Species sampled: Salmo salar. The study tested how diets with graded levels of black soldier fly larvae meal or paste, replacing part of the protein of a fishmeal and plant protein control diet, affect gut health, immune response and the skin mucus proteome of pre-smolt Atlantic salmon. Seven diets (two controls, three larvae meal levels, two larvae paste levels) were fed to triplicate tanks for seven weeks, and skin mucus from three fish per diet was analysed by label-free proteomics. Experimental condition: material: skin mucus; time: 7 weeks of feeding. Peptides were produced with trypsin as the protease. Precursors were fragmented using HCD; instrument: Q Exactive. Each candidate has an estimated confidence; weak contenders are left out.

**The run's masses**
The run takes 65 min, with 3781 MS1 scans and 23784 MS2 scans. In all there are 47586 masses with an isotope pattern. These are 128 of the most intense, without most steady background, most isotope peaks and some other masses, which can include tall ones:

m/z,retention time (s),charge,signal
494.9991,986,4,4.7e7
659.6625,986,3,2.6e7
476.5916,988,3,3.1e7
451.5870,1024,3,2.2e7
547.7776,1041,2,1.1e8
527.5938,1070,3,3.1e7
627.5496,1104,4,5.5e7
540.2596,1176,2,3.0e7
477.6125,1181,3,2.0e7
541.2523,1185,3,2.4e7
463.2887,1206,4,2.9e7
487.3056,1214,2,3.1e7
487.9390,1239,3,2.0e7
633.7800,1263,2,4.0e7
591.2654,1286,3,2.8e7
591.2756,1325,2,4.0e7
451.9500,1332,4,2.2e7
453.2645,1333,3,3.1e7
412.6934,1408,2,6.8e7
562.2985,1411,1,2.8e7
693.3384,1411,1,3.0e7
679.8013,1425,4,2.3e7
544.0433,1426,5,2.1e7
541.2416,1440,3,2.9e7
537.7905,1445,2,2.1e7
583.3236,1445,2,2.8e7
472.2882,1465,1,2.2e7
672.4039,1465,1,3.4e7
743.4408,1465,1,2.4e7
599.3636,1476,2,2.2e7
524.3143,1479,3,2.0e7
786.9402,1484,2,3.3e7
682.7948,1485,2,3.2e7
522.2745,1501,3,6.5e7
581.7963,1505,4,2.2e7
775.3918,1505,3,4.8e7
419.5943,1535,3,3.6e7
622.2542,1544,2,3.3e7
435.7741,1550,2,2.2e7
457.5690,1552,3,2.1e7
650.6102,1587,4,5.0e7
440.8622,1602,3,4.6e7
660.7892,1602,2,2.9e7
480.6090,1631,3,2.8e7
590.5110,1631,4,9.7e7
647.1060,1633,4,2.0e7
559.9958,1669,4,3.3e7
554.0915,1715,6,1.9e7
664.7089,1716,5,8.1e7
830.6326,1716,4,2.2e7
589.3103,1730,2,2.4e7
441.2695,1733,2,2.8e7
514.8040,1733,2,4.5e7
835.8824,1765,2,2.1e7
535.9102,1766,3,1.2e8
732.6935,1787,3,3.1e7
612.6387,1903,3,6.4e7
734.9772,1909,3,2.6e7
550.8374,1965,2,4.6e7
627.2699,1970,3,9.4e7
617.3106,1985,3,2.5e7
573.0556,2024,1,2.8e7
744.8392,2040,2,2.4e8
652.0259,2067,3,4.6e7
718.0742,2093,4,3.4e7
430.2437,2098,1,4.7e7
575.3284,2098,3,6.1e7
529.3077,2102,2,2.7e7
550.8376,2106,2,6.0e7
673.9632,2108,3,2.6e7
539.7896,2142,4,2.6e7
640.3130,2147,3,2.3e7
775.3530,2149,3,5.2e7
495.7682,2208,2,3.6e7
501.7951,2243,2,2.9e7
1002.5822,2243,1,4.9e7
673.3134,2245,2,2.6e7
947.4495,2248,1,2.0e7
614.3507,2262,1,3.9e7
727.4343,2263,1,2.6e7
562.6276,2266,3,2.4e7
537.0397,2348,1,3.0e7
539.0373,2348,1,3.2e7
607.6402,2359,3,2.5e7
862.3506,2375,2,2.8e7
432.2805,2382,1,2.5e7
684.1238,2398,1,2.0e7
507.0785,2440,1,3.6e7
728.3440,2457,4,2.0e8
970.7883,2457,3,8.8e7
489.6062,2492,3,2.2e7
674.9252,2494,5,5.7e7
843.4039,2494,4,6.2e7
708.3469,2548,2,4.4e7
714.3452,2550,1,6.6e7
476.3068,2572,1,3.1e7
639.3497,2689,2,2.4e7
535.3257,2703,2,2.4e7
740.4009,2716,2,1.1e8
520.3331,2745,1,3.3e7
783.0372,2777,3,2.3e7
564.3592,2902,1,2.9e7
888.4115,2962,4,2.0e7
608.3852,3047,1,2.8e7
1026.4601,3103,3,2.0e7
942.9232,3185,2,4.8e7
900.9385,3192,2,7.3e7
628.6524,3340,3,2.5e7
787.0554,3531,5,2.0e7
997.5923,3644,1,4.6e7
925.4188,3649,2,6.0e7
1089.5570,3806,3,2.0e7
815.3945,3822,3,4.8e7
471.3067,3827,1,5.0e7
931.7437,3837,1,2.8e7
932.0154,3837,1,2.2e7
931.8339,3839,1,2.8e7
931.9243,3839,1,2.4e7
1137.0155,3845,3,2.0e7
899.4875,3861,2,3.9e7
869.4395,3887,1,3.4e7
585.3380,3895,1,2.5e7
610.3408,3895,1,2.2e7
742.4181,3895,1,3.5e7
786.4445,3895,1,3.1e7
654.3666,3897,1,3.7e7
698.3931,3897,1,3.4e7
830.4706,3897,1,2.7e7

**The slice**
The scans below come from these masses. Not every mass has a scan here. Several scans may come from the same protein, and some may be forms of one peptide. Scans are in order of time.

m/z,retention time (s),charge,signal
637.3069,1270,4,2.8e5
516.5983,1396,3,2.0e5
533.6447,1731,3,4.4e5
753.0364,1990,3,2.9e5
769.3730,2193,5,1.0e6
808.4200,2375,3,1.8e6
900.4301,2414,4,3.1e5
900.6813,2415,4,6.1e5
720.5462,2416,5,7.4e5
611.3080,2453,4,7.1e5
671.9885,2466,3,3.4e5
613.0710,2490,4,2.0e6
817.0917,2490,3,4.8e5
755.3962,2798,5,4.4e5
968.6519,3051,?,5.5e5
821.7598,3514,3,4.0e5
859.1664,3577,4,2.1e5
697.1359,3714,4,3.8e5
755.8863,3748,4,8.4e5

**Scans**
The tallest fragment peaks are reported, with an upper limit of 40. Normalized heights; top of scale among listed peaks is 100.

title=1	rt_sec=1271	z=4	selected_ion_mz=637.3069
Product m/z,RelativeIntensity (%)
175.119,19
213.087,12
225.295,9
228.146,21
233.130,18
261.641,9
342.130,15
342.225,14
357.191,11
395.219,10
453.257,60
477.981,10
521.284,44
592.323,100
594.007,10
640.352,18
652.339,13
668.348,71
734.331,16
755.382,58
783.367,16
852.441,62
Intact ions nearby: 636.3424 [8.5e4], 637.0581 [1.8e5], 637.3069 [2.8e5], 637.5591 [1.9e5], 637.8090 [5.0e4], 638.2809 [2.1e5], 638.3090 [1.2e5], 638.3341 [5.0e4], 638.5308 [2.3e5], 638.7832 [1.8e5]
Assigned peaks:
m/z 175.119: y1 +R
m/z 521.284: y4 +FQA
m/z 592.323: y5 +A
m/z 755.382: y6 +Y
m/z 852.441: y7 +P
m/z 228.146: b2 +RA
m/z 453.257: b4 +PQ
m/z 668.348: b6 +SQ
m/z 357.191: y3-NH3
m/z 261.641: b5-H2O 2+
m/z 640.352: a6
m/z 213.087: internal-PD
m/z 342.130: internal-PDE
Leading candidate: RAPQSQPDQKDTPDEPYAFQAR with an M+1 precursor
Estimated confidence: 0.85

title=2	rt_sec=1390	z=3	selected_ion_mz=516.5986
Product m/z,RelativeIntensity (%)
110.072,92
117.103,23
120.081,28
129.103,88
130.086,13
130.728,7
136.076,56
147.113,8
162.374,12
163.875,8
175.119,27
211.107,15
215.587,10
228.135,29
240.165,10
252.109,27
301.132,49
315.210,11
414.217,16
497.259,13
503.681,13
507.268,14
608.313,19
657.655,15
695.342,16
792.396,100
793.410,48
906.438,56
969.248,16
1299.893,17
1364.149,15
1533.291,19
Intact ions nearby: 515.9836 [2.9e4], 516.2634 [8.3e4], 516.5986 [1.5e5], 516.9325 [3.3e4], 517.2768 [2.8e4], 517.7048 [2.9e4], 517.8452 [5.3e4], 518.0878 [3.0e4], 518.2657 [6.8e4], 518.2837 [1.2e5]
Assigned peaks:
m/z 175.119: y1 +R
m/z 507.268: y4 +NAF
m/z 608.313: y5 +T
m/z 695.342: y6 +S
m/z 792.396: y7 +P
m/z 906.438: y8 +N
m/z 228.135: b2 +VQ
m/z 211.107: b2-NH3
m/z 252.109: internal-HN
m/z 110.072: immonium H
m/z 120.081: immonium F
m/z 136.076: immonium Y
Leading candidate: VQIYHNPSTNAFR with an M+1 precursor
Estimated confidence: 0.99

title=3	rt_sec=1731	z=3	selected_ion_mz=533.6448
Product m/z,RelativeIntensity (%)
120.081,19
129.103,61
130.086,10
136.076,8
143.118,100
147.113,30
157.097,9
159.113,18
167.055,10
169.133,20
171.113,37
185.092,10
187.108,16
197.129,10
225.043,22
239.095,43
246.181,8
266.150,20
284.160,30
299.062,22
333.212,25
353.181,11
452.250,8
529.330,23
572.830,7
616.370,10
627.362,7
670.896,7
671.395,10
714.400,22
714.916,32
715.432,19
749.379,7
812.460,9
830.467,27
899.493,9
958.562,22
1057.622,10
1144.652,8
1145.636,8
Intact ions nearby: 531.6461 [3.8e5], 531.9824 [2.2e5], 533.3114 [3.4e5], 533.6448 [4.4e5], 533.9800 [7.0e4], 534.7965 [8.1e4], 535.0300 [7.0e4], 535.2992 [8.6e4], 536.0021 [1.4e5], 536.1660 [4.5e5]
Assigned peaks:
m/z 147.113: y1 +K
m/z 246.181: y2 +V
m/z 333.212: y3 +S
m/z 529.330: y5 +PV
m/z 616.370: y6 +S
m/z 715.432: y7 +V
m/z 830.467: y8 +D
m/z 958.562: y9 +K
m/z 1057.622: y10 +V
m/z 1144.652: y11 +S
m/z 572.830: y11 2+
m/z 670.896: y13 2+ +PV
m/z 714.400: y14 2+ +S
m/z 171.113: b2 +AV
m/z 129.103: y1-H2O
m/z 130.086: y1-NH3
m/z 812.460: y8-H2O
m/z 143.118: a2
m/z 157.097: internal-SP-CO
m/z 159.113: internal-VS-CO
m/z 169.133: internal-PV-CO
m/z 185.092: internal-SP
m/z 187.108: internal-VS
m/z 197.129: internal-PV
m/z 266.150: internal-VSP-H2O
m/z 284.160: internal-VSP
m/z 671.395: y13 2+ iso1
Leading candidate: AVSPVSVKDVSPVSVK with an M+1 precursor
Estimated confidence: 0.99

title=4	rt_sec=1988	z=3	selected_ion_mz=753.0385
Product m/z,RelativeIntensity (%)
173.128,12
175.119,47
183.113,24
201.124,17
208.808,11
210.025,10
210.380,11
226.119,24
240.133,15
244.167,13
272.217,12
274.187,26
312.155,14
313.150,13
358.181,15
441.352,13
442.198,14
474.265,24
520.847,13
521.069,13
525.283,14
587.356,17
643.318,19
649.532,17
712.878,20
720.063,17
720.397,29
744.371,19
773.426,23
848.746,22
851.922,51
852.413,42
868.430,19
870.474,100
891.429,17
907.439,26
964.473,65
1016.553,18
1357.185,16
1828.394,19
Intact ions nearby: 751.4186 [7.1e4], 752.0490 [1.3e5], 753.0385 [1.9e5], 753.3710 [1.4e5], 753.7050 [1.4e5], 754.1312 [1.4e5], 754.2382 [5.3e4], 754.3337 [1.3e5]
Assigned peaks:
m/z 175.119: y1 +R
m/z 274.187: y2 +V
m/z 474.265: y4 +AE
m/z 587.356: y5 +I
m/z 773.426: y6 +W
m/z 870.474: y7 +P
m/z 851.922: y14 2+
m/z 964.473: y16 2+ +PQ
m/z 643.318: y16 3+
m/z 201.124: b2 +LS
m/z 907.439: y15-NH3 2+
m/z 183.113: b2-H2O
m/z 312.155: b3-H2O
m/z 173.128: a2
m/z 226.119: internal-PQ
m/z 313.150: internal-PQS
Leading candidate: LSEPQSETEEEKPWIAEVR
Estimated confidence: 0.99

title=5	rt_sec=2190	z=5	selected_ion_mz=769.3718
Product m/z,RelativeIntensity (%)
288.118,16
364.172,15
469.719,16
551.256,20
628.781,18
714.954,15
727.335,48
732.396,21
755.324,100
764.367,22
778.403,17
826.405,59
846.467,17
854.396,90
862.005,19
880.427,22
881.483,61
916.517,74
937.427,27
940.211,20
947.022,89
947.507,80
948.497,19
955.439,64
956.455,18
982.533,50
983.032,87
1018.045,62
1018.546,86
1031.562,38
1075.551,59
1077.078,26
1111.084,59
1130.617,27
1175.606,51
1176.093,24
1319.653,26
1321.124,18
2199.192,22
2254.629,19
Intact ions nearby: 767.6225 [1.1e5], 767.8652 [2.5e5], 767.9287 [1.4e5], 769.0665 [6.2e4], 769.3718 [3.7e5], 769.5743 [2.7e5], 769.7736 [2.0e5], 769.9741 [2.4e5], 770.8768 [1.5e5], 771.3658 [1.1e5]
Assigned peaks:
m/z 916.517: y8
m/z 1031.562: y9 +D
m/z 1130.617: y10 +V
m/z 732.396: y13 2+ +PHV
m/z 881.483: y16 2+ +AAR
m/z 947.022: y17 2+ +M
m/z 982.533: y18 2+ +A
m/z 1018.045: y19 2+ +A
m/z 1075.551: y20 2+ +D
m/z 1111.084: y21 2+ +A
m/z 1175.606: y22 2+ +E
m/z 755.324: b6
m/z 854.396: b7 +V
m/z 955.439: b8 +T
m/z 937.427: b8-H2O
m/z 469.719: b8-NH3 2+
m/z 551.256: b9-NH3 2+
m/z 727.335: a6
m/z 826.405: a7
m/z 288.118: internal-SAE
m/z 983.032: y18 2+ iso1
m/z 1018.546: y19 2+ iso1
Leading candidate: SRC[Carbamidomethyl]FGFVTYSSAEEADAAMAARPHVVDGTNVELKR with an M+1 precursor
Estimated confidence: 0.90

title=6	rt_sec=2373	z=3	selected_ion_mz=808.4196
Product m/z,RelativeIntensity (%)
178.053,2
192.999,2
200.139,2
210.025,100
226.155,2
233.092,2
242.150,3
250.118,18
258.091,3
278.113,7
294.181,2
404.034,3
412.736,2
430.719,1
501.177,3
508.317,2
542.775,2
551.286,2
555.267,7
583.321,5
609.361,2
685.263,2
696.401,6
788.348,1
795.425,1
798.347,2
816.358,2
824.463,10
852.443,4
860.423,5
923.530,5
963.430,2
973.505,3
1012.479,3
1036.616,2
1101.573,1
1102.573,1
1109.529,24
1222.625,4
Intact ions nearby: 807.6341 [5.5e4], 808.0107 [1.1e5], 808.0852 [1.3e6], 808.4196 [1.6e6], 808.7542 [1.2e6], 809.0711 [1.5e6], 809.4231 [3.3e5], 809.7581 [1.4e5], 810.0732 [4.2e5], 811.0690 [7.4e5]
Assigned peaks:
m/z 294.181: y2 +FK
m/z 508.317: y4 +TL
m/z 609.361: y5 +T
m/z 795.425: y7 +GE
m/z 852.443: y8 +G
m/z 1012.479: y9 +C[Carbamidomethyl]
m/z 1109.529: y10 +P
m/z 555.267: y10 2+
m/z 1222.625: y11 +L
m/z 278.113: b2 +NY
m/z 860.423: b7
m/z 430.719: b7 2+
m/z 973.505: b8 +I
m/z 1101.573: b9 +Q
m/z 551.286: b9 2+
m/z 542.775: b9-NH3 2+
m/z 250.118: a2
m/z 501.177: internal-PC[Carbamidomethyl]GGE
m/z 583.321: internal-PKQTQ
m/z 696.401: internal-PKQTQI
m/z 1102.573: b9 iso1
Leading candidate: NYPKQTQIQVLPC[Carbamidomethyl]GGETTLFK with an M+1 precursor
Estimated confidence: 0.90

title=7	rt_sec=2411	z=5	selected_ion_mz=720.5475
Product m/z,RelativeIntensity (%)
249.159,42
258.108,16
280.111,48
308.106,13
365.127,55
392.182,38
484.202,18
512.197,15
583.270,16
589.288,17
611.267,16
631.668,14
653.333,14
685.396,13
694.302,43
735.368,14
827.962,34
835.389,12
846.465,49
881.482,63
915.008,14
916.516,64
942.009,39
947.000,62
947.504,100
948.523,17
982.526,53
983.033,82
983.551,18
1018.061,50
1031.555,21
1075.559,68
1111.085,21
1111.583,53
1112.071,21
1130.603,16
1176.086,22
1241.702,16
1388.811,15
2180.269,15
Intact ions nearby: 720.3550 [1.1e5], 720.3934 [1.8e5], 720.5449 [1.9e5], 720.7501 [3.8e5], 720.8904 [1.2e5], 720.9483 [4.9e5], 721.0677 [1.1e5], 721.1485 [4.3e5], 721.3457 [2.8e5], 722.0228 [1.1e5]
Assigned peaks:
m/z 916.516: y8
m/z 1031.555: y9 +D
m/z 1130.603: y10 +V
m/z 881.482: y16 2+
m/z 947.000: y17 2+ +M
m/z 631.668: y17 3+
m/z 982.526: y18 2+ +A
m/z 1018.061: y19 2+ +A
m/z 1075.559: y20 2+ +D
m/z 1111.085: y21 2+ +A
m/z 308.106: b2 +C[Carbamidomethyl]F
m/z 365.127: b3 +G
m/z 512.197: b4 +F
m/z 611.267: b5 +V
m/z 694.302: b6-H2O
m/z 280.111: a2
m/z 484.202: a4
m/z 583.270: a5
m/z 258.108: internal-ADA
m/z 947.504: y17 2+ iso1
m/z 983.033: y18 2+ iso1
m/z 1111.583: y21 2+ iso1
Leading candidate: C[Carbamidomethyl]FGFVTYSSAEEADAAMAARPHVVDGTNVELKR
Estimated confidence: 0.90

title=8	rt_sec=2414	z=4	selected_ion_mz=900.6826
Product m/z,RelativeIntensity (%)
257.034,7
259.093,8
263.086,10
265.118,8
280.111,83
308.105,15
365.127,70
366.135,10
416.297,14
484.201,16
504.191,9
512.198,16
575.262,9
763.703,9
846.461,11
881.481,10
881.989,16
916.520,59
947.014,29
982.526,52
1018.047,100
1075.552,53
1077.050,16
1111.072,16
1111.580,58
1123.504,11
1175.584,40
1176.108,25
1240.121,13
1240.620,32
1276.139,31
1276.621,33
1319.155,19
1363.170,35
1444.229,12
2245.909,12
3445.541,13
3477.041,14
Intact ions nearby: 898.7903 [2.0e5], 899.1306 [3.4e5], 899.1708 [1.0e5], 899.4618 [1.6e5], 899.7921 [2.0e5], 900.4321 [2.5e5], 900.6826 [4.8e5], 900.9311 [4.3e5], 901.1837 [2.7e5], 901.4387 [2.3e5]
Assigned peaks:
m/z 416.297: y3 +LKR
m/z 916.520: y8
m/z 881.481: y16 2+
m/z 947.014: y17 2+ +M
m/z 982.526: y18 2+ +A
m/z 1018.047: y19 2+ +A
m/z 1075.552: y20 2+ +D
m/z 1111.072: y21 2+ +A
m/z 1175.584: y22 2+ +E
m/z 1240.121: y23 2+ +E
m/z 1319.155: y25 2+ +SA
m/z 308.105: b2 +C[Carbamidomethyl]F
m/z 365.127: b3 +G
m/z 512.198: b4 +F
m/z 280.111: a2
m/z 484.201: a4
m/z 259.093: internal-EE
m/z 265.118: internal-TY
m/z 881.989: y16 2+ iso1
m/z 1111.580: y21 2+ iso1
m/z 1240.620: y23 2+ iso1
Leading candidate: C[Carbamidomethyl]FGFVTYSSAEEADAAMAARPHVVDGTNVELKR with an M+1 precursor
Estimated confidence: 0.90

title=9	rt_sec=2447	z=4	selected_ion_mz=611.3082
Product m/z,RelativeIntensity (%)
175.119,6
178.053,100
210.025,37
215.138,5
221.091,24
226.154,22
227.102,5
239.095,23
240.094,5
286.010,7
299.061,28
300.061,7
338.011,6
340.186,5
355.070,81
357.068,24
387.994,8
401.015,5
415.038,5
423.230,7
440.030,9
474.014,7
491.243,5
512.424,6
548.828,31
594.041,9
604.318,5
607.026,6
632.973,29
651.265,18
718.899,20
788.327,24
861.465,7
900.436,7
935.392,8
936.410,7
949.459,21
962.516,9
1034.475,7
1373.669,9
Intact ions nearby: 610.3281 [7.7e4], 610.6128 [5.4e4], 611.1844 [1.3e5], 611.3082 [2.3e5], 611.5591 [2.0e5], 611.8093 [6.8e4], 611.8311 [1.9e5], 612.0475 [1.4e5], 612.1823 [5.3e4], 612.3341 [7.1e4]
Assigned peaks:
m/z 175.119: y1 +R
m/z 491.243: y4 +QMG
m/z 651.265: y5 +C[Carbamidomethyl]
m/z 788.327: y6 +H
m/z 935.392: y7 +F
m/z 1034.475: y8 +V
m/z 1373.669: y11 +PEL
m/z 900.436: y15 2+
m/z 632.973: y16 3+ +P
m/z 221.091: b2 +YG
m/z 340.186: internal-PEL
Leading candidate: YGVPKPPLDTPELVFHC[Carbamidomethyl]QMGR with an M+1 precursor
Estimated confidence: 0.99

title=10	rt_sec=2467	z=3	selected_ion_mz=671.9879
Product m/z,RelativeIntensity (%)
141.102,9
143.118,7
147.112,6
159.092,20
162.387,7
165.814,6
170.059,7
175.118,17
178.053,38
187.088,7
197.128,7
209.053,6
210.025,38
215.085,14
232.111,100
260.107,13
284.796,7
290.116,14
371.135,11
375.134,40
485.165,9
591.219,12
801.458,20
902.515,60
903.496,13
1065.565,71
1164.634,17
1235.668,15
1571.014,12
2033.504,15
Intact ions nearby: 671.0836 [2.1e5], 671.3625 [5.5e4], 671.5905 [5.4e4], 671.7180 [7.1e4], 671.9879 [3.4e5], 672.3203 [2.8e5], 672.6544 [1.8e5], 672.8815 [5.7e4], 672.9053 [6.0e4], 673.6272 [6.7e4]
Assigned peaks:
m/z 175.118: y1 +R
m/z 801.458: y7
m/z 902.515: y8 +T
m/z 1065.565: y9 +Y
m/z 1164.634: y10 +V
m/z 1235.668: y11 +A
m/z 260.107: b2 +C[Carbamidomethyl]V
m/z 375.134: b3 +D
m/z 232.111: a2
m/z 290.116: internal-SMA
m/z 159.092: immonium W
Leading candidate: C[Carbamidomethyl]VDWSMAVYTQGAEKLR
Estimated confidence: 0.99

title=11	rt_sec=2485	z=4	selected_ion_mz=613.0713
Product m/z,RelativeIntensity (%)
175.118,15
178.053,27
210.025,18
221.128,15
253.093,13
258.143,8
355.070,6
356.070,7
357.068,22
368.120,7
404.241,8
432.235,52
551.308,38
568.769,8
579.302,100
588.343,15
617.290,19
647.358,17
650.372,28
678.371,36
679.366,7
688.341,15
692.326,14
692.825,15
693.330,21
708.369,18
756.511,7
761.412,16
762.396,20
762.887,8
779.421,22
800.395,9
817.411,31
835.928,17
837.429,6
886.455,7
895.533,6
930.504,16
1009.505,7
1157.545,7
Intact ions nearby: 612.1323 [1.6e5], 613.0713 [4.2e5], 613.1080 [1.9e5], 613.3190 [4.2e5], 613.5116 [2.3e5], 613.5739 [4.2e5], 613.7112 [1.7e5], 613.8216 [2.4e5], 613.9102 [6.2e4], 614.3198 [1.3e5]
Assigned peaks:
m/z 756.511: y6
m/z 647.358: y11 2+
m/z 762.396: y13 2+ +DD
m/z 835.928: y14 2+ +F
m/z 886.455: y15 2+ +T
m/z 1009.505: y17 2+ +FV
m/z 432.235: b4
m/z 579.302: b5 +F
m/z 678.371: b6 +V
m/z 779.421: b7 +T
m/z 617.290: b16 3+
m/z 258.143: y2-NH3
m/z 761.412: b7-H2O
m/z 404.241: a4
m/z 551.308: a5
m/z 650.372: a6
m/z 253.093: internal-DH
m/z 368.120: internal-DDH
Leading candidate: RGFAFVTFDDHDAVDRIVIQK
Estimated confidence: 0.90

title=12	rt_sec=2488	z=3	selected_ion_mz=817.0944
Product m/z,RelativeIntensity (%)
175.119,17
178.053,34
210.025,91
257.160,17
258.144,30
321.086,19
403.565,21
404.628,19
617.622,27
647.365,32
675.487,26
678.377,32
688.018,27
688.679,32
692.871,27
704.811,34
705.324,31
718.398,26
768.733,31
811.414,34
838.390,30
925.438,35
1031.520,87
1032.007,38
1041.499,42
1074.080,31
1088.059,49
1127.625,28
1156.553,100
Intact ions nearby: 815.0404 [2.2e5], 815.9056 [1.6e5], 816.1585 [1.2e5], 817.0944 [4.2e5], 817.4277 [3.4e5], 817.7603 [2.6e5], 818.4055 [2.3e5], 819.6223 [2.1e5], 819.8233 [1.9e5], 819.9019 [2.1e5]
Assigned peaks:
m/z 647.365: y11 2+
m/z 678.377: b6
m/z 1041.499: b9 +TFD
m/z 1156.553: b10 +D
m/z 704.811: b12 2+ +HD
m/z 925.438: b16 2+
m/z 1031.520: b18 2+ +IV
m/z 1088.059: b19 2+ +I
m/z 257.160: y2-H2O
m/z 258.144: y2-NH3
m/z 838.390: b15-H2O 2+
m/z 811.414: prec-NH3 3+
Leading candidate: RGFAFVTFDDHDAVDRIVIQK
Estimated confidence: 0.90

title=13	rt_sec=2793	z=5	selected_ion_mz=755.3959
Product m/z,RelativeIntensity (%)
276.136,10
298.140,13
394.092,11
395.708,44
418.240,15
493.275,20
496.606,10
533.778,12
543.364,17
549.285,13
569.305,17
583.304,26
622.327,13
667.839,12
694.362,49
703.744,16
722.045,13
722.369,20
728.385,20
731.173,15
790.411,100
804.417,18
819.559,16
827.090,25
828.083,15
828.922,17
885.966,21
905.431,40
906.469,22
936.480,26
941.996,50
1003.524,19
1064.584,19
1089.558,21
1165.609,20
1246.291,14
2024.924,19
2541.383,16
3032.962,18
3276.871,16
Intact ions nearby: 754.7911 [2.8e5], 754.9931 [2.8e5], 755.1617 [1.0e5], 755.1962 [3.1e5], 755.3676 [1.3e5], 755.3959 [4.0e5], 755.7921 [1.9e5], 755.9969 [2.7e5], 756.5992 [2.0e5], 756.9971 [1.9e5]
Assigned peaks:
m/z 493.275: y4
m/z 622.327: y5 +E
m/z 790.411: y7 +PA
m/z 395.708: y7 2+
m/z 905.431: y8 +D
m/z 1089.558: y10 +AL
m/z 1165.609: b10
m/z 583.304: b10 2+
m/z 828.922: b15 2+
m/z 694.362: b19 3+
m/z 298.140: internal-PAE
Leading candidate: TKEEVDRGHIPGSIHIPVDTVESALALDPAEFQAK with an M+3 precursor
Estimated confidence: 0.60

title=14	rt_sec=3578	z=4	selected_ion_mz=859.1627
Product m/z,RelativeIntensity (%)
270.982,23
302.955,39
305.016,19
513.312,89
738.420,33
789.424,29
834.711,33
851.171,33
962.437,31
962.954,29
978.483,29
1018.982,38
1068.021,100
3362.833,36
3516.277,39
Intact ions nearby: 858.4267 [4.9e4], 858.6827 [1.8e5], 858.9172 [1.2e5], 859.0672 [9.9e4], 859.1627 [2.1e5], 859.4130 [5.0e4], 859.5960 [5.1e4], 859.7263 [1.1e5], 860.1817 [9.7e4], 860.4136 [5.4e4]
Assigned peaks:
m/z 513.312: y4
m/z 789.424: y6 +FE
m/z 1068.021: y18 2+
m/z 962.437: b17-NH3 2+
Leading candidate: GKIGLDYC[Carbamidomethyl]N[Deamidated]YLVLDEADRMLDMGFEPQIR with an M+1 precursor
Estimated confidence: 0.50
Close rivals: GKIGLDYC[Carbamidomethyl]NYLVLDEADRMLDMGFEPQIR with an M+2 precursor (prob. 0.10)

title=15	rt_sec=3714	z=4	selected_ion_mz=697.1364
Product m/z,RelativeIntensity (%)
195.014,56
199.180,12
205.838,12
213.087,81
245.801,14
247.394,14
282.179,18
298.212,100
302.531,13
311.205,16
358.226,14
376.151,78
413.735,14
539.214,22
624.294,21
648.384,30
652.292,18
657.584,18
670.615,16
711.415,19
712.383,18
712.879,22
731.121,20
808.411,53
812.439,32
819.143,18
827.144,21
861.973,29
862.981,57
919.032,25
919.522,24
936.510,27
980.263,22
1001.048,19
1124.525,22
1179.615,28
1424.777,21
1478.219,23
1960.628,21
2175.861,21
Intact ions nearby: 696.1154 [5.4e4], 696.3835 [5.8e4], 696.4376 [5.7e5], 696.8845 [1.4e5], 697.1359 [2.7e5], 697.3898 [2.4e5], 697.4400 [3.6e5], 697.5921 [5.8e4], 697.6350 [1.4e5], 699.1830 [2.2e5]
Assigned peaks:
m/z 648.384: y5
m/z 808.411: y6 +C[Carbamidomethyl]
m/z 936.510: y7 +K
m/z 1179.615: y10 +SGV
m/z 712.383: y12 2+ +ML
m/z 812.439: y14 2+ +TV
m/z 861.973: y15 2+ +V
m/z 298.212: b3 +ALL
m/z 376.151: internal-PDY
m/z 539.214: internal-PDYY
m/z 652.292: internal-PDYYL
m/z 712.879: y12 2+ iso1
Leading candidate: ALLLPDYYLVTVMLSGVKC[Carbamidomethyl]PTFKR with an M+1 precursor
Estimated confidence: 0.90

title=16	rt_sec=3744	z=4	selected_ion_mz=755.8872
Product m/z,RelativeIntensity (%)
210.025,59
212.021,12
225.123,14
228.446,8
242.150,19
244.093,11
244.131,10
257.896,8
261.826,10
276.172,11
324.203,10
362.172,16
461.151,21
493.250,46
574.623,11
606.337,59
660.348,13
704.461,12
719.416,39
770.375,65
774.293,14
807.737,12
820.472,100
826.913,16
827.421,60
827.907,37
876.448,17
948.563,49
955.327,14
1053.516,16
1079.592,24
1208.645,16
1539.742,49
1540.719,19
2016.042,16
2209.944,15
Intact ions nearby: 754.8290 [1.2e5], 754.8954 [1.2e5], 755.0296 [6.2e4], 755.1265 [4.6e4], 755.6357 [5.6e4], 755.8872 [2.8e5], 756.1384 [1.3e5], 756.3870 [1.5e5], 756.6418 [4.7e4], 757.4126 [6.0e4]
Assigned peaks: no assignments
Leading candidate: unassigned

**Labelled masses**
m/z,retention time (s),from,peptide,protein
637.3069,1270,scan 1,RAPQSQPDQKDTPDEPYAFQAR with an M+1 precursor,Staphylococcal nuclease domain-containing protein (A0ABM3F4D5)
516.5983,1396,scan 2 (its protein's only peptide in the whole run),VQIYHNPSTNAFR with an M+1 precursor,VASP (rests on one peptide)
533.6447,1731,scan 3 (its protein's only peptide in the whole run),AVSPVSVKDVSPVSVK with an M+1 precursor,znf185 (rests on one peptide)
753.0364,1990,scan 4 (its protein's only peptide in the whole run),LSEPQSETEEEKPWIAEVR,znf185 (rests on one peptide)
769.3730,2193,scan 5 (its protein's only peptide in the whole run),SRC[Carbamidomethyl]FGFVTYSSAEEADAAMAARPHVVDGTNVELKR with an M+1 precursor,Heterogeneous nuclear ribonucleoprotein A0 (A0A1S3RTG2) (rests on one peptide)
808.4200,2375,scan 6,NYPKQTQIQVLPC[Carbamidomethyl]GGETTLFK with an M+1 precursor,-
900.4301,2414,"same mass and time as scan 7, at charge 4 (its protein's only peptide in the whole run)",C[Carbamidomethyl]FGFVTYSSAEEADAAMAARPHVVDGTNVELKR,Heterogeneous nuclear ribonucleoprotein A0 (A0A1S3RTG2) (rests on one peptide)
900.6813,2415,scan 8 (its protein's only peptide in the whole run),C[Carbamidomethyl]FGFVTYSSAEEADAAMAARPHVVDGTNVELKR with an M+1 precursor,Heterogeneous nuclear ribonucleoprotein A0 (A0A1S3RTG2) (rests on one peptide)
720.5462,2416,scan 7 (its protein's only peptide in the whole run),C[Carbamidomethyl]FGFVTYSSAEEADAAMAARPHVVDGTNVELKR,Heterogeneous nuclear ribonucleoprotein A0 (A0A1S3RTG2) (rests on one peptide)
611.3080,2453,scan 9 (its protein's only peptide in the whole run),YGVPKPPLDTPELVFHC[Carbamidomethyl]QMGR with an M+1 precursor,tstd1 (rests on one peptide)
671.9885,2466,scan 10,C[Carbamidomethyl]VDWSMAVYTQGAEKLR,Staphylococcal nuclease domain-containing protein (A0ABM3F4D5)
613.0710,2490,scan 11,RGFAFVTFDDHDAVDRIVIQK,Heterogeneous nuclear ribonucleoprotein A1 isoform X1 (A0A1S3MH19)
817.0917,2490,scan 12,RGFAFVTFDDHDAVDRIVIQK,Heterogeneous nuclear ribonucleoprotein A1 isoform X1 (A0A1S3MH19)
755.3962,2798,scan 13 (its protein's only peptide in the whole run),TKEEVDRGHIPGSIHIPVDTVESALALDPAEFQAK with an M+3 precursor (uncertain),"tstd1, if the peptide is right (rests on one peptide)"
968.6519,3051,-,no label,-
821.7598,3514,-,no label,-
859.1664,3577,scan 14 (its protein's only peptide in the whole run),GKIGLDYC[Carbamidomethyl]N[Deamidated]YLVLDEADRMLDMGFEPQIR with an M+1 precursor (only a guess),"RNA helicase (A0ABM3D873), if the peptide is right (rests on one peptide)"
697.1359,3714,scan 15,ALLLPDYYLVTVMLSGVKC[Carbamidomethyl]PTFKR with an M+1 precursor,Staphylococcal nuclease domain-containing protein (A0ABM3F4D5)
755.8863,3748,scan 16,no label,-

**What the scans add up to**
- Scans 1, 10 and 15: 3 peptides of Staphylococcal nuclease domain-containing protein (LOC100380729, A0ABM3F4D5). These scans cover residues 109-130, 258-281 and 344-360 of its 964 residues.
- Scans 3 and 4: 2 peptides of Zinc finger protein 185 (znf185, A0ABM3F9X7). These scans cover residues 30-48 and 238-253 of its 1034 residues.
- Scans 5, 7 and 8: 2 peptides of Heterogeneous nuclear ribonucleoprotein A0 (LOC106604941, A0A1S3RTG2). These scans cover residues 48-82 of its 309 residues.